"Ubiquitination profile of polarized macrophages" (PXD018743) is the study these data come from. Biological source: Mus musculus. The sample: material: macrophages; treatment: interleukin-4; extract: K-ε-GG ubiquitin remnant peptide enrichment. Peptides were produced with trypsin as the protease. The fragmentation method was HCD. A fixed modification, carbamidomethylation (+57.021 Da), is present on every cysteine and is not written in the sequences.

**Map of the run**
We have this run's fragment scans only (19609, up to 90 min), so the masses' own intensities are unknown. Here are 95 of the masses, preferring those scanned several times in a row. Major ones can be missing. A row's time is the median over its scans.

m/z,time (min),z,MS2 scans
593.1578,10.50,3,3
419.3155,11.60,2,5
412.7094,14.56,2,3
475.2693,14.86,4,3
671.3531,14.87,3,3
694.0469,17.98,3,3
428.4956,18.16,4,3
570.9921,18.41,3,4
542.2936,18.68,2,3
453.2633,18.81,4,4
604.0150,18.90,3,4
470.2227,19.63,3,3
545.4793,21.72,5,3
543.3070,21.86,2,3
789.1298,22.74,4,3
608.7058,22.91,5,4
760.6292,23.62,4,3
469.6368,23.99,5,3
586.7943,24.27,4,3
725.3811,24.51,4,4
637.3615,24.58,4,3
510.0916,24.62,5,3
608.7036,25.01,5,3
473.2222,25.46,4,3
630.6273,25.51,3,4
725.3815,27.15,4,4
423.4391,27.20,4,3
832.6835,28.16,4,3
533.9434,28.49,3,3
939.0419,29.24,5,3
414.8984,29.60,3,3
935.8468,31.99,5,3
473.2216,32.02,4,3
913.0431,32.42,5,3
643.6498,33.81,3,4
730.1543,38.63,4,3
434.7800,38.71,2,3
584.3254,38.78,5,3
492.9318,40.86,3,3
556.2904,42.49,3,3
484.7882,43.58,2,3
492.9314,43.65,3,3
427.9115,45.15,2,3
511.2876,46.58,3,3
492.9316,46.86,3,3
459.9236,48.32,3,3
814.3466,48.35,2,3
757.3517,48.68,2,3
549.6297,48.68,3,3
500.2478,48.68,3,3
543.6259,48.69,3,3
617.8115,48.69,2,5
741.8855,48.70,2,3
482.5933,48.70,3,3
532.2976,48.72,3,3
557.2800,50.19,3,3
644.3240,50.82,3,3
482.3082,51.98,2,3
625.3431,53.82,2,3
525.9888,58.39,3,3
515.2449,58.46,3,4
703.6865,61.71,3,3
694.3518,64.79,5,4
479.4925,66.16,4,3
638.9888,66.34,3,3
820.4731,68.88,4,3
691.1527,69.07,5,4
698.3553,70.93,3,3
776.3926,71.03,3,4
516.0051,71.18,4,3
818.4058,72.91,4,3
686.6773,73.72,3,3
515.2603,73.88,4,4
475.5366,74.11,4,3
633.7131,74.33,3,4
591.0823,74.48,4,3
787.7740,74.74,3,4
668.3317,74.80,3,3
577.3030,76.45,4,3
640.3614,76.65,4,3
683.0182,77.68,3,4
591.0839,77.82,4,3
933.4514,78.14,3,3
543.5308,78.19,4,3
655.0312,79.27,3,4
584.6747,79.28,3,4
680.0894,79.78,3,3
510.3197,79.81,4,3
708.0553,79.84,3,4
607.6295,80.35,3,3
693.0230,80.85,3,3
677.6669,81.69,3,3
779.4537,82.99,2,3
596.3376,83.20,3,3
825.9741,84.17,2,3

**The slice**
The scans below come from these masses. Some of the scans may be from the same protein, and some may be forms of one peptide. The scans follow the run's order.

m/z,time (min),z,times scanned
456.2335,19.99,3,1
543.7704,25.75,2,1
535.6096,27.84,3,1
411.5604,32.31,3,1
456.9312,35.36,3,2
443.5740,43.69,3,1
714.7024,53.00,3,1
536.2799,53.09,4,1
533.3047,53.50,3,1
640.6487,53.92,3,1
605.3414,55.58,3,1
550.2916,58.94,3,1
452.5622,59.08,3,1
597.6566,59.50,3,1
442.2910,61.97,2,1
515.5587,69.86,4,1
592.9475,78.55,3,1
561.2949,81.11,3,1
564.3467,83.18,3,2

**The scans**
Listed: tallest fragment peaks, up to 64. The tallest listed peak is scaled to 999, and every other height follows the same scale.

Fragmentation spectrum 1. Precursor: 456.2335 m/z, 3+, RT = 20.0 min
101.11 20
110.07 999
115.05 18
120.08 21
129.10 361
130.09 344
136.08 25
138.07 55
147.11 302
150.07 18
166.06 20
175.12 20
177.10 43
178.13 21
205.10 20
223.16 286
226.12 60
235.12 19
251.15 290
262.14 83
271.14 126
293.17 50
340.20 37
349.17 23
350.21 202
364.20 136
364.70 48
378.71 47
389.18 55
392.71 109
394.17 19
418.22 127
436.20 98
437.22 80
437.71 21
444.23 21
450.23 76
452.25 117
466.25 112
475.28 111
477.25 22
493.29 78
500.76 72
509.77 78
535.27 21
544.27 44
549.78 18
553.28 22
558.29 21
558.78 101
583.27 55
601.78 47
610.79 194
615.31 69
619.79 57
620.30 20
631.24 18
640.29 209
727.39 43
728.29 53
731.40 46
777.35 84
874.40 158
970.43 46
Ion assignments:
101.11,immonium K
110.07,immonium H
120.08,immonium F
129.10,y1-H2O
130.09,y1-NH3
147.11,y1
177.10,internal GF-CO
205.10,internal GF
223.16,a2
235.12,internal PH
251.15,b2
262.14,y2
340.20,internal K[GG]P
349.17,y3
364.20,b5(2+)
389.18,y7(2+)
392.71,b6(2+)
436.20,y4
437.71,y8(2+)
450.23,prec-H2O(3+)
466.25,b7(2+)
475.28,b3-H2O
477.25,internal K[GG]PH
493.29,b3
500.76,b8-H2O(2+)
509.77,b8(2+)
544.27,b9-H2O(2+)
549.78,y9-H2O(2+)
553.28,b9(2+)
558.78,y9(2+)
583.27,y5
601.78,b10-H2O(2+)
610.79,b10(2+)
615.31,y10(2+)
640.29,y6
727.39,b5
777.35,y7
874.40,y8
Top hit: HLK[GG]PHGFSSDK (99%)
From: Cyclic AMP-dependent transcription factor ATF-4 (Atf4, Q06507)

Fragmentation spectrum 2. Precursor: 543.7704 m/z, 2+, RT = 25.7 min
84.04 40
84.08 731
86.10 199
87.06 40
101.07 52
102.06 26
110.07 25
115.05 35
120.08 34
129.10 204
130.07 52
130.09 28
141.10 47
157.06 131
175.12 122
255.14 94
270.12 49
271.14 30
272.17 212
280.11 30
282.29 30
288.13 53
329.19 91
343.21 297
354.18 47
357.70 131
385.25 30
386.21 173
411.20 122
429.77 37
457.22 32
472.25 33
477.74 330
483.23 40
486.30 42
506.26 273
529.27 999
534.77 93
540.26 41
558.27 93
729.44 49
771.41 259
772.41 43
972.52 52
Ion assignments:
84.04,immonium E-H2O
102.06,a1
175.12,y1
255.14,y2-NH3
272.17,y2
288.13,a2
343.21,y3
386.21,y6(2+)
472.25,y4
529.27,y5
534.77,prec-H2O(2+)
540.26,b3-H2O
558.27,b3
771.41,y6
Top hit: EWK[GG]GEAPR (98%)
From: Inactive ubiquitin thioesterase OTULINL (Otulinl, Q3TVP5)

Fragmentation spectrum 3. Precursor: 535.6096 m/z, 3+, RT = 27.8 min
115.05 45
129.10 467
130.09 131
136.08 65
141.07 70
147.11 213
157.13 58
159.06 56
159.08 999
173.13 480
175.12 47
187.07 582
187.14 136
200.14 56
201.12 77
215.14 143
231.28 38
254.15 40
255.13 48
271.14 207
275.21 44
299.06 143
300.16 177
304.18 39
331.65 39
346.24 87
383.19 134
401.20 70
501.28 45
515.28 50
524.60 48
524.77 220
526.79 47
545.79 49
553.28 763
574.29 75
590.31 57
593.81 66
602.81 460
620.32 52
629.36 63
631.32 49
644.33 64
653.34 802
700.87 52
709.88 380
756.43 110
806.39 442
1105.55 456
Ion assignments:
129.10,y1-H2O
130.09,y1-NH3
147.11,y1
159.08,a2
173.13,internal TV-CO
187.07,b2
187.14,internal LT-CO
200.14,internal AK
201.12,internal TV
215.14,internal LT
275.21,y2
300.16,b3
346.24,y3
383.19,b4-H2O
401.20,b4
524.77,y8(2+)
553.28,y9(2+)
590.31,y5
593.81,y10-H2O(2+)
602.81,y10(2+)
644.33,y11-H2O(2+)
653.34,y11(2+)
700.87,y12-H2O(2+)
709.88,y12(2+)
806.39,y7
1105.55,y9
Top hit: DALTVGK[GG]SEEDAKK (99%)
From: Phosphatidylinositol 4,5-bisphosphate 3-kinase catalytic subunit gamma isoform (Pik3cg, Q9JHG7)

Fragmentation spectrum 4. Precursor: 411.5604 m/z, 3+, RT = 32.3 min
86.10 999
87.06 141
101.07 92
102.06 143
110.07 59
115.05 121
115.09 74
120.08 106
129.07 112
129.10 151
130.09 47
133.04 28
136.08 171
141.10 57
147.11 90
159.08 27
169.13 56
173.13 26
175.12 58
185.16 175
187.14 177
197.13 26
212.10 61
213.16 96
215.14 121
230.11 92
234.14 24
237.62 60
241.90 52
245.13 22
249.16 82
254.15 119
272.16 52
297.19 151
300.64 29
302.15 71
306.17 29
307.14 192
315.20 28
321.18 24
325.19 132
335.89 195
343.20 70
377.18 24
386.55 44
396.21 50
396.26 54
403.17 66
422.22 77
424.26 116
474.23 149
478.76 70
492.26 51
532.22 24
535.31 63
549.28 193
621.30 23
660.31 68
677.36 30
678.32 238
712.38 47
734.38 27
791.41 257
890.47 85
Ion assignments:
86.10,immonium L/I
101.07,a2
102.06,immonium E
129.07,b2
129.10,y1-H2O
130.09,y1-NH3
133.04,immonium C(cam)
147.11,y1
159.08,internal GT
185.16,internal LV-CO
187.14,internal TL-CO
197.13,internal TL-H2O
212.10,b3-H2O
213.16,internal LV
215.14,internal TL
230.11,b3
254.15,internal GTL-H2O
272.16,internal GTL
307.14,y2
315.20,a4
325.19,b4-H2O
343.20,b4
396.21,y5(2+)
403.17,internal K[GG]C
424.26,b5-H2O
532.22,internal EK[GG]C
549.28,y3
660.31,y4-H2O
678.32,y4
791.41,y5
890.47,y6
Top hit: AGTLVIEK[GG]CK (99%)
From: Phosphatidylinositol 4,5-bisphosphate 3-kinase catalytic subunit gamma isoform (Pik3cg, Q9JHG7)

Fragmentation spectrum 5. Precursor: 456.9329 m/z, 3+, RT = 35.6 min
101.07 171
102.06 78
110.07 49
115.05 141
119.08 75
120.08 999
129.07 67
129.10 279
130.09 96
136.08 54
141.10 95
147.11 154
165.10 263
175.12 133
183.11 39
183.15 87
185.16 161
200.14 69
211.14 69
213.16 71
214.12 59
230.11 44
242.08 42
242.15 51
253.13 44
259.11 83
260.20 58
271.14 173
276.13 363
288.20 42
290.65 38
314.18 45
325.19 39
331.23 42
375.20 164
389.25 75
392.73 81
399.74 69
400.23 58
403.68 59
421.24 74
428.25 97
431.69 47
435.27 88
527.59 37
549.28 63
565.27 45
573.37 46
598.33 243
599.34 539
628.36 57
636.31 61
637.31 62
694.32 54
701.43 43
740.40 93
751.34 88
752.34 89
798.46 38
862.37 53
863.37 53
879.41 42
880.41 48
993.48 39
Ion assignments:
101.07,immonium Q
102.06,immonium E
129.10,y1-H2O
130.09,y1-NH3
147.11,y1
183.15,a2
211.14,b2
260.20,y2
331.23,y3
421.24,b4-NH3
573.37,y4
628.36,y10(2+)
701.43,y5
Top hit: IPLNTEQK[GG]ALK (90%)
From: Nuclear pore complex protein Nup85 (Nup85, Q8R480)

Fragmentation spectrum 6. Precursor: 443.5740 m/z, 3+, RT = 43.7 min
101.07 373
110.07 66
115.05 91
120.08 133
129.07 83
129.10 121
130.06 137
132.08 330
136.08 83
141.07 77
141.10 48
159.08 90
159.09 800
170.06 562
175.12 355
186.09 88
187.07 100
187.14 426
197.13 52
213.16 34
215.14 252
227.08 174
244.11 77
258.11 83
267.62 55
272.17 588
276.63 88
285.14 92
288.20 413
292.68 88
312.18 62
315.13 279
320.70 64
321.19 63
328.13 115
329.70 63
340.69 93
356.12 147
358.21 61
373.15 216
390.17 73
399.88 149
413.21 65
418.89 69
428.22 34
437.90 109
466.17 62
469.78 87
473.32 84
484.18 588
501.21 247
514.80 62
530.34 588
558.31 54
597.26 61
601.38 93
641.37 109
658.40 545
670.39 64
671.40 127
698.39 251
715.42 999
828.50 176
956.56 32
Ion assignments:
101.07,immonium Q
159.08,internal GE-CO
159.09,immonium W
175.12,y1
186.09,internal GQ
187.07,internal GE
244.11,b2
258.11,internal EQ
288.20,y2
315.13,internal GEQ
321.19,y4-NH3(2+)
329.70,y4(2+)
358.21,y5(2+)
373.15,b3
437.90,prec-NH3(3+)
484.18,b4-NH3
501.21,b4
530.34,y3
597.26,b5-NH3
641.37,y4-NH3
658.40,y4
698.39,y5-NH3
715.42,y5
828.50,y6
956.56,y7
Top hit: WGEQIGQK[GG]IR (99%)
From: V-type proton ATPase subunit a (Tcirg1, Q91W06)

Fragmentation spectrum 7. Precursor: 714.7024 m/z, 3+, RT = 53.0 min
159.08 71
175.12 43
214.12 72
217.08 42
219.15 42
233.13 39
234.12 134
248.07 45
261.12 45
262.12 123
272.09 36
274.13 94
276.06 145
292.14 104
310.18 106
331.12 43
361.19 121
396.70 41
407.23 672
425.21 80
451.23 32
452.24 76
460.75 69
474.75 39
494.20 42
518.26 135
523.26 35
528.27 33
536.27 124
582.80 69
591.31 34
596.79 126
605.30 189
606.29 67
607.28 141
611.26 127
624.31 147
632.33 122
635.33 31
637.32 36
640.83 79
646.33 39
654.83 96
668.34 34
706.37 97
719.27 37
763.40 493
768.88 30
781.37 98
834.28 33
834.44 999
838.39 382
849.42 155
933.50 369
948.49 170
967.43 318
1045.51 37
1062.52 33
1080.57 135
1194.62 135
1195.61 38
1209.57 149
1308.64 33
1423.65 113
Ion assignments:
214.12,internal VN
233.13,internal PY-CO
234.12,internal NF-CO
261.12,internal PY
262.12,internal NF
274.13,b3-H2O
292.14,b3
310.18,y2
361.19,internal VNF
407.23,y3
425.21,b7(2+)
474.75,b8(2+)
494.20,b5
518.26,y4-H2O
523.26,b9-NH3(2+)
536.27,y4
596.79,b10-NH3(2+)
605.30,b10(2+)
607.28,b6
635.33,y5
646.33,b11-NH3(2+)
654.83,b11(2+)
706.37,y6
763.40,y7
834.44,y8
849.42,b7
933.50,y9
948.49,b8
1045.51,b9-NH3
1062.52,b9
1080.57,y10
1194.62,y11
Top hit: GPHSDLK[GG]VNFVAGAVEPYK (99%)
From: V-type proton ATPase subunit a (Tcirg1, Q91W06)

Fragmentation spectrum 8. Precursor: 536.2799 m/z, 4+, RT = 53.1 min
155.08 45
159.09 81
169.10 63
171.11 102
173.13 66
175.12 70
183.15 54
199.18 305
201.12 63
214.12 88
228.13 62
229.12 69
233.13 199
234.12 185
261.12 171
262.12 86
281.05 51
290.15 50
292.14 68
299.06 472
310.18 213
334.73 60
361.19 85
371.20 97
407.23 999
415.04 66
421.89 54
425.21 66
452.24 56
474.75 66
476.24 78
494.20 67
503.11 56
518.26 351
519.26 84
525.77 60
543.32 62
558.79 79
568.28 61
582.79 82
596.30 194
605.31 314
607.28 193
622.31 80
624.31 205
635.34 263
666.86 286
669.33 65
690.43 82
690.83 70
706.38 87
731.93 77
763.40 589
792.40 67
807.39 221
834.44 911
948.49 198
The same neutral mass as scan 7, in a different charge state and at about the same time. Shared peaks include scan 7's b8(2+), b10(2+), y2, y3, y5, y6, y7 and y8.
Ion assignments:
155.08,b2
171.11,internal VA
201.12,internal DL-CO
214.12,internal VN
228.13,internal VAG
229.12,internal DL
233.13,internal PY-CO
234.12,internal NF-CO
261.12,internal PY
262.12,internal NF
292.14,b3
310.18,y2
361.19,internal VNF
407.23,y3
425.21,b7(2+)
474.75,b8(2+)
494.20,b5
518.26,y4-H2O
596.30,b10-H2O(2+)
605.31,b10(2+)
607.28,b6
635.34,y5
706.38,y6
763.40,y7
792.40,internal PHSDLK[GG]
834.44,y8
948.49,b8
Top hit: GPHSDLK[GG]VNFVAGAVEPYK (99%)
From: V-type proton ATPase subunit a (Tcirg1, Q91W06)

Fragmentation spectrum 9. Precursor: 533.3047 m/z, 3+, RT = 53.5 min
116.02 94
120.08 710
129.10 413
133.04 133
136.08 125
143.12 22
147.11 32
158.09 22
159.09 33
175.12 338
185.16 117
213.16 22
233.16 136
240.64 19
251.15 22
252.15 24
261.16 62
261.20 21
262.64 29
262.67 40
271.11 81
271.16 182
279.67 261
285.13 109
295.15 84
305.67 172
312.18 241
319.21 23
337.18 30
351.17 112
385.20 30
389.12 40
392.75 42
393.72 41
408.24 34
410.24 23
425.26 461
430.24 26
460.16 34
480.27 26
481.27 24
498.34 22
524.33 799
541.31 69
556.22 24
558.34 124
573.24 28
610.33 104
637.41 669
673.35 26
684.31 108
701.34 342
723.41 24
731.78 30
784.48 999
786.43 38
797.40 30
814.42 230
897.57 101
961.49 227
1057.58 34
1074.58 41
Ion assignments:
120.08,immonium F
133.04,immonium C(cam)
158.09,y1-NH3
175.12,y1
185.16,internal IV-CO
213.16,internal IV
233.16,internal IF-CO
251.15,internal IH
261.16,internal IF
262.64,b5-NH3(2+)
262.67,y4(2+)
271.16,b5(2+)
295.15,y2-NH3
312.18,y2
319.21,y5(2+)
351.17,b6(2+)
389.12,internal NNC
392.75,y6(2+)
408.24,y3-NH3
410.24,b4-NH3
425.26,y3
460.16,internal ANNC
524.33,y4
541.31,b5
637.41,y5
673.35,a6
684.31,b6-NH3
701.34,b6
784.48,y6
797.40,b7-NH3
814.42,b7
897.57,y7
961.49,b8
1074.58,b9
Top hit: KIANNCIFIVIHR (99%)
From: Phosphatidylinositol 4,5-bisphosphate 3-kinase catalytic subunit gamma isoform (Pik3cg, Q9JHG7)

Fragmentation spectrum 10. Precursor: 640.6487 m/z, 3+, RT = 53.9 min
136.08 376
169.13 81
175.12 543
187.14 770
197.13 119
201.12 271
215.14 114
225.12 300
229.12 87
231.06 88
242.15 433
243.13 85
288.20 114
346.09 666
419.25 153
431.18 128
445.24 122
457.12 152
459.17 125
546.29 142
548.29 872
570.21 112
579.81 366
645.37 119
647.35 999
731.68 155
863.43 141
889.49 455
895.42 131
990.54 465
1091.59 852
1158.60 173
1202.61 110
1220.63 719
Ion assignments:
175.12,y1
201.12,internal DI-CO
215.14,internal IE-CO
225.12,b2-NH3
229.12,internal DI
231.06,internal DD
242.15,b2
243.13,internal IE
288.20,y2
346.09,internal DDD
419.25,y3
459.17,internal DDDI
546.29,y8(2+)
548.29,y4
570.21,b5-NH3
647.35,y5
889.49,y6
895.42,y14-NH3(2+)
990.54,y7
1091.59,y8
1202.61,y9-H2O
1220.63,y9
Top hit: LQDDDIETTK[GG]VEMLR (99%)
From: Nuclear pore complex protein Nup85 (Nup85, Q8R480)

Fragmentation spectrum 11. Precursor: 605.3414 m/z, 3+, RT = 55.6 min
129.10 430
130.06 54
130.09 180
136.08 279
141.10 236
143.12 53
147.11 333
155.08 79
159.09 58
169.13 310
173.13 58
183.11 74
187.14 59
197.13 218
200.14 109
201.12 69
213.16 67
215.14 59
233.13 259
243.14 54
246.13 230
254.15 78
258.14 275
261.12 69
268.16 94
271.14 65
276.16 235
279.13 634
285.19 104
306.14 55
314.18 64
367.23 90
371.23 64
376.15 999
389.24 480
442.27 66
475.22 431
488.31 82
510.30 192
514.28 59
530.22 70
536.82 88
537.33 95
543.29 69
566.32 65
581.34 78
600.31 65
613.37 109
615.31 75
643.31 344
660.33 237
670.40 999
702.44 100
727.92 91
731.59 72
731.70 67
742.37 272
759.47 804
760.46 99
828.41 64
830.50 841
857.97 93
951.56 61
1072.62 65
Ion assignments:
129.10,y1-H2O
130.09,y1-NH3
136.08,immonium Y
147.11,y1
155.08,internal PG
169.13,a2
187.14,internal TL-CO
197.13,b2
213.16,internal LV
215.14,internal TL
233.13,internal PY-CO
258.14,y2-H2O
261.12,internal PY
268.16,internal PGL
276.16,y2
314.18,internal K[GG]A
371.23,y3-H2O
376.15,internal PYD
389.24,y3
475.22,b4
488.31,y4
510.30,internal PGLK[GG]
536.82,y9(2+)
537.33,y9(2+) 13C
581.34,internal PGLK[GG]A
643.31,internal PYDPGL
670.40,y12(2+)
702.44,y6
727.92,y13(2+)
742.37,b7
759.47,y7
830.50,y8
857.97,y15(2+)
1072.62,y9
Top hit: VPYDPGLK[GG]AGTLVIEK (99%)
From: Phosphatidylinositol 4,5-bisphosphate 3-kinase catalytic subunit gamma isoform (Pik3cg, Q9JHG7)

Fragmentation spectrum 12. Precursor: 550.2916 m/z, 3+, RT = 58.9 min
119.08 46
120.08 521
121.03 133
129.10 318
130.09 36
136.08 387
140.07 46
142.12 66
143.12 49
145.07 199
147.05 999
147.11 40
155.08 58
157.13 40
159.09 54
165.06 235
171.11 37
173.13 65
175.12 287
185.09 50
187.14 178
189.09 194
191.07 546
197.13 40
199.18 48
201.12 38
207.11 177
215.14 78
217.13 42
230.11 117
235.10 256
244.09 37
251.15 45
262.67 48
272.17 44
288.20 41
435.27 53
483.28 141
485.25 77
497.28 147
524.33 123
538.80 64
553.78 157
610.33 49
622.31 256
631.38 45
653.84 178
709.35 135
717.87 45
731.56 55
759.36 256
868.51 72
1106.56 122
Ion assignments:
120.08,immonium F
136.08,immonium Y
175.12,y1
187.14,a2
197.13,b2-H2O
215.14,b2
485.25,y3
553.78,y8(2+)
610.33,y9(2+)
622.31,y4
653.84,y10(2+)
709.35,y11-NH3(2+)
717.87,y11(2+)
759.36,y5
1106.56,y8
Top hit: ITQSLSFIHHYFR (99%)
From: Man(5)GlcNAc(2)-PP-dolichol translocation protein RFT1 (Rft1, Q8C3B8)

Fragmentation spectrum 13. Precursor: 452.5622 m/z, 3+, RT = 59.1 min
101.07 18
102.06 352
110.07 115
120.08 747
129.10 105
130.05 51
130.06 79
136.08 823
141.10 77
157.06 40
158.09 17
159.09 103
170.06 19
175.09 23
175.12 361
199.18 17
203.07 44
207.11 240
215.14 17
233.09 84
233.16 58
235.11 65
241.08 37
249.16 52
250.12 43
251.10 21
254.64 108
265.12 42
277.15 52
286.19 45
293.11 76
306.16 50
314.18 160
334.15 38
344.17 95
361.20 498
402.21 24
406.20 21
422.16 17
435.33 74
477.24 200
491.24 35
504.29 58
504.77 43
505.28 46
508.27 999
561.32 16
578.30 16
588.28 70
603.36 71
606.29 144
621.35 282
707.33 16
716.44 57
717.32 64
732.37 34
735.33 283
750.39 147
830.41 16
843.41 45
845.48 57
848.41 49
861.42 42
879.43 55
Ion assignments:
102.06,immonium E
120.08,immonium F
136.08,immonium Y
158.09,y1-NH3
159.09,immonium W
175.12,y1
207.11,internal AY-CO
235.11,internal AY
254.64,y3(2+)
265.12,internal YE-CO
286.19,a2
293.11,internal YE
306.16,internal FW-CO
314.18,b2
334.15,internal FW
344.17,y2-NH3
361.20,y2
422.16,internal YEE
477.24,b3
491.24,y3-NH3
508.27,y3
578.30,a4
588.28,b4-H2O
606.29,b4
621.35,y4
707.33,a5
717.32,b5-H2O
732.37,y5-H2O
735.33,b5
750.39,y5
830.41,b6-H2O
848.41,b6
861.42,y6-H2O
879.43,y6
Top hit: K[GG]AYEELFWR (99%)
From: Inactive ubiquitin thioesterase OTULINL (Otulinl, Q3TVP5)

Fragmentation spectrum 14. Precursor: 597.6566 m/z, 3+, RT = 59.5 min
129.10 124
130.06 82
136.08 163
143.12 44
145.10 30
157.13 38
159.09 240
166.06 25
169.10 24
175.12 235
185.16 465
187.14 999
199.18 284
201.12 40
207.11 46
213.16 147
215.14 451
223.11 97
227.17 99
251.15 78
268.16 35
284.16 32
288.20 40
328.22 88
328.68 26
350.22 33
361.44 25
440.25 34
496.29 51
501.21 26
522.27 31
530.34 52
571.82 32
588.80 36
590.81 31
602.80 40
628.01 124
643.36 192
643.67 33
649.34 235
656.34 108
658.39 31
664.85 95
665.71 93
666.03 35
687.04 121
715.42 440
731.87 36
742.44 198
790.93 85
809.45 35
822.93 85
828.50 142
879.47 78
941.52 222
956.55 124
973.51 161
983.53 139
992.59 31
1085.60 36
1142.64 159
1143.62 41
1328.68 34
Relative to scan 6, this peptide measures about 462.25 Da heavier. Shared peaks include scan 6's y1, y2, y3, y4, y5, y6 and y7.
Ion assignments:
136.08,immonium Y
159.09,immonium W
175.12,y1
185.16,a2
213.16,b2
288.20,y2
501.21,internal WGEQ
530.34,y3
571.82,y9(2+)
649.34,b5
656.34,y10-NH3(2+)
658.39,y4
664.85,y10(2+)
715.42,y5
828.50,y6
956.55,y7
1085.60,y8
1142.64,y9
1328.68,y10
Top hit: VISYWGEQIGQK[GG]IR (99%)
From: V-type proton ATPase subunit a (Tcirg1, Q91W06)

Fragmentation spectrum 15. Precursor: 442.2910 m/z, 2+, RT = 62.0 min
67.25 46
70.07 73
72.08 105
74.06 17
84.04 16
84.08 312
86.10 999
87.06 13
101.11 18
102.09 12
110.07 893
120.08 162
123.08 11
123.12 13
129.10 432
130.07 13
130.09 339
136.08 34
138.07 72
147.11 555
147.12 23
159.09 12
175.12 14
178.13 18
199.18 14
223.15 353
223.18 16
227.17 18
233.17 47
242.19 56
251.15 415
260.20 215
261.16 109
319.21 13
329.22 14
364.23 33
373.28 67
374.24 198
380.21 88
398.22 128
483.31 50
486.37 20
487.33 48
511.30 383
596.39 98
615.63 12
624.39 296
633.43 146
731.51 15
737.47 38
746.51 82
Ion assignments:
84.08,immonium K-NH3
86.10,immonium L/I
101.11,immonium K
110.07,immonium H
120.08,immonium F
129.10,y1-H2O
130.09,y1-NH3
147.11,y1
199.18,internal LL-CO
223.15,a2
227.17,internal LL
233.17,internal LF-CO
242.19,y2-H2O
251.15,b2
260.20,y2
261.16,internal LF
373.28,y3
374.24,internal LFL
380.21,b3-H2O
398.22,b3
483.31,a4
486.37,y4
487.33,internal LFLL
511.30,b4
596.39,a5
624.39,b5
633.43,y5
737.47,b6
746.51,y6
Top hit: HLFLLLK (99%)
From: Small subunit processome component 20 homolog (Utp20, Q5XG71)

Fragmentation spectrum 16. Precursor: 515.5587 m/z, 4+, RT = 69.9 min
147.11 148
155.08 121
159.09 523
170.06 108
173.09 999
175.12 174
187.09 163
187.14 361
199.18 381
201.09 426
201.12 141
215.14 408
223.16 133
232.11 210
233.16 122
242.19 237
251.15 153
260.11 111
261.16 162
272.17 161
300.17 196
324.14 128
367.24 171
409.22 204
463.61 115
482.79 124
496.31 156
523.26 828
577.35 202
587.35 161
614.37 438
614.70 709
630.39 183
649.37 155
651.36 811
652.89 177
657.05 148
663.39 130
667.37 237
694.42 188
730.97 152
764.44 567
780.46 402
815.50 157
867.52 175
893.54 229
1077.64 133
Ion assignments:
173.09,a2
175.12,y1
201.09,b2
409.22,y3
523.26,y4
651.36,y5
694.42,y11(2+)
764.44,y6
Top hit: AEQLTKHLFLLLKNYAR at M+1 (90%); else LWCVLKPGVLLIYKTQK (10%)
Another sequence also explains some of the peaks.
From: Small subunit processome component 20 homolog (Utp20, Q5XG71)

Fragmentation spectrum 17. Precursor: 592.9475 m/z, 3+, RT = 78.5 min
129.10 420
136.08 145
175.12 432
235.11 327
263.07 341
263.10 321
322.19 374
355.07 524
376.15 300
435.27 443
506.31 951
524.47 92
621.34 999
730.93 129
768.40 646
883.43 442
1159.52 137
Ion assignments:
175.12,y1
235.11,internal FD-CO
263.07,b2
263.10,internal FD
322.19,y2
376.15,b3
435.27,y3
506.31,y4
621.34,y5
768.40,y6
883.43,y7
Top hit: M[Oxidation]DLK[GG]EFDFDALFR (99%)
From: Cyclic AMP-dependent transcription factor ATF-4 (Atf4, Q06507)

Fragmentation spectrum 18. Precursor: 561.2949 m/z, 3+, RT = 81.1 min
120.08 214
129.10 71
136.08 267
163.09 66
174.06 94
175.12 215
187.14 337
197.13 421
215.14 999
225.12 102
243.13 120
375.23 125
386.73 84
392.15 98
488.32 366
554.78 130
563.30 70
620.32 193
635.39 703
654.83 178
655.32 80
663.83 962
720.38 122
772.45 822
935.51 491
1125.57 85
Ion assignments:
120.08,immonium F
136.08,immonium Y
175.12,y1
215.14,a2
225.12,b2-H2O
243.13,b2
375.23,y3
386.73,y6(2+)
392.15,internal SNW[Trp->Kynurenin]
488.32,y4
554.78,y8-NH3(2+)
563.30,y8(2+)
620.32,y9(2+)
635.39,y5
654.83,y10-H2O(2+)
655.32,y10-NH3(2+)
663.83,y10(2+)
720.38,y11(2+)
772.45,y6
935.51,y7
1125.57,y8
Top hit: ELLSNW[Trp->Kynurenin]YHFLVTR (90%)
From: Nuclear pore complex protein Nup85 (Nup85, Q8R480)

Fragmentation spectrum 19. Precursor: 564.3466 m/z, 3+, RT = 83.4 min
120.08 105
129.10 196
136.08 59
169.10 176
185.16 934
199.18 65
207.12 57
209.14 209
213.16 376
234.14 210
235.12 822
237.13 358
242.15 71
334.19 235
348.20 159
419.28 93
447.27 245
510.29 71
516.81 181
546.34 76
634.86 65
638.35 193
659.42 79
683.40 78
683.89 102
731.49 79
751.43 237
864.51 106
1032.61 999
Ion assignments:
129.10,y1-H2O
136.08,immonium Y
169.10,internal PA
185.16,a2
207.12,internal PH-CO
209.14,internal HV-CO
213.16,b2
234.14,y2
235.12,internal PH
237.13,internal HV
242.15,internal LQ
334.19,internal PHV
348.20,internal LPH
447.27,internal VLPH
510.29,y4
516.81,y9(2+)
634.86,y11(2+)
638.35,y5
659.42,b6
683.40,y12(2+)
751.43,y6
864.51,y7
1032.61,y9
Top hit: LVLPHVPAILQYLSK (99%)
From: Small subunit processome component 20 homolog (Utp20, Q5XG71)

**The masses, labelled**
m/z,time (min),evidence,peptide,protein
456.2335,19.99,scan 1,HLK[GG]PHGFSSDK,Atf4
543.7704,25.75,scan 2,EWK[GG]GEAPR,Otulinl
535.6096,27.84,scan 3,DALTVGK[GG]SEEDAKK,Pik3cg
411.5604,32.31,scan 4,AGTLVIEK[GG]CK,Pik3cg
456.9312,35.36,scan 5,IPLNTEQK[GG]ALK,Nup85
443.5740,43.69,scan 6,WGEQIGQK[GG]IR,Tcirg1
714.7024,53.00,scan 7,GPHSDLK[GG]VNFVAGAVEPYK,Tcirg1
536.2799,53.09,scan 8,GPHSDLK[GG]VNFVAGAVEPYK,Tcirg1
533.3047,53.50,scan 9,KIANNCIFIVIHR,Pik3cg
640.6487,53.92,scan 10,LQDDDIETTK[GG]VEMLR,Nup85
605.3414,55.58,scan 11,VPYDPGLK[GG]AGTLVIEK,Pik3cg
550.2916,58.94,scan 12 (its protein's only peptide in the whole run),ITQSLSFIHHYFR,Rft1 (rests on one peptide)
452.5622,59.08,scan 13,K[GG]AYEELFWR,Otulinl
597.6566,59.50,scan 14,VISYWGEQIGQK[GG]IR,Tcirg1
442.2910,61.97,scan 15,HLFLLLK,Utp20
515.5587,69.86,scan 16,AEQLTKHLFLLLKNYAR at M+1,Utp20
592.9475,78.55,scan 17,M[Oxidation]DLK[GG]EFDFDALFR,Atf4
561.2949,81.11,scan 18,ELLSNW[Trp->Kynurenin]YHFLVTR,Nup85
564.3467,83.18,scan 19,LVLPHVPAILQYLSK,Utp20

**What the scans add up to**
- Scans 1 and 17: 2 peptides of Cyclic AMP-dependent transcription factor ATF-4 (Atf4, Q06507). These scans cover residues 43-53 and 88-100 of its 349 residues.
- Scans 2 and 13: 2 peptides of Inactive ubiquitin thioesterase OTULINL (Otulinl, Q3TVP5). These scans cover residues 100-107 and 113-121 of its 353 residues.
- Scans 3, 4, 9 and 11: 4 peptides of Phosphatidylinositol 4,5-bisphosphate 3-kinase catalytic subunit gamma isoform (Pik3cg, Q9JHG7). These scans cover residues 214-226, 785-802 and 1053-1066 of its 1102 residues.
- Scans 5, 10 and 18: 3 peptides of Nuclear pore complex protein Nup85 (Nup85, Q8R480). These scans cover residues 299-311, 442-452 and 622-636 of its 656 residues.
- Scans 6, 7, 8 and 14: 3 peptides of V-type proton ATPase subunit a (Tcirg1, Q91W06). These scans cover residues 161-179 and 221-234 of its 834 residues.
- Scans 15, 16 and 19: 3 peptides of Small subunit processome component 20 homolog (Utp20, Q5XG71). These scans cover residues 1298-1312 and 2152-2168 of its 2788 residues.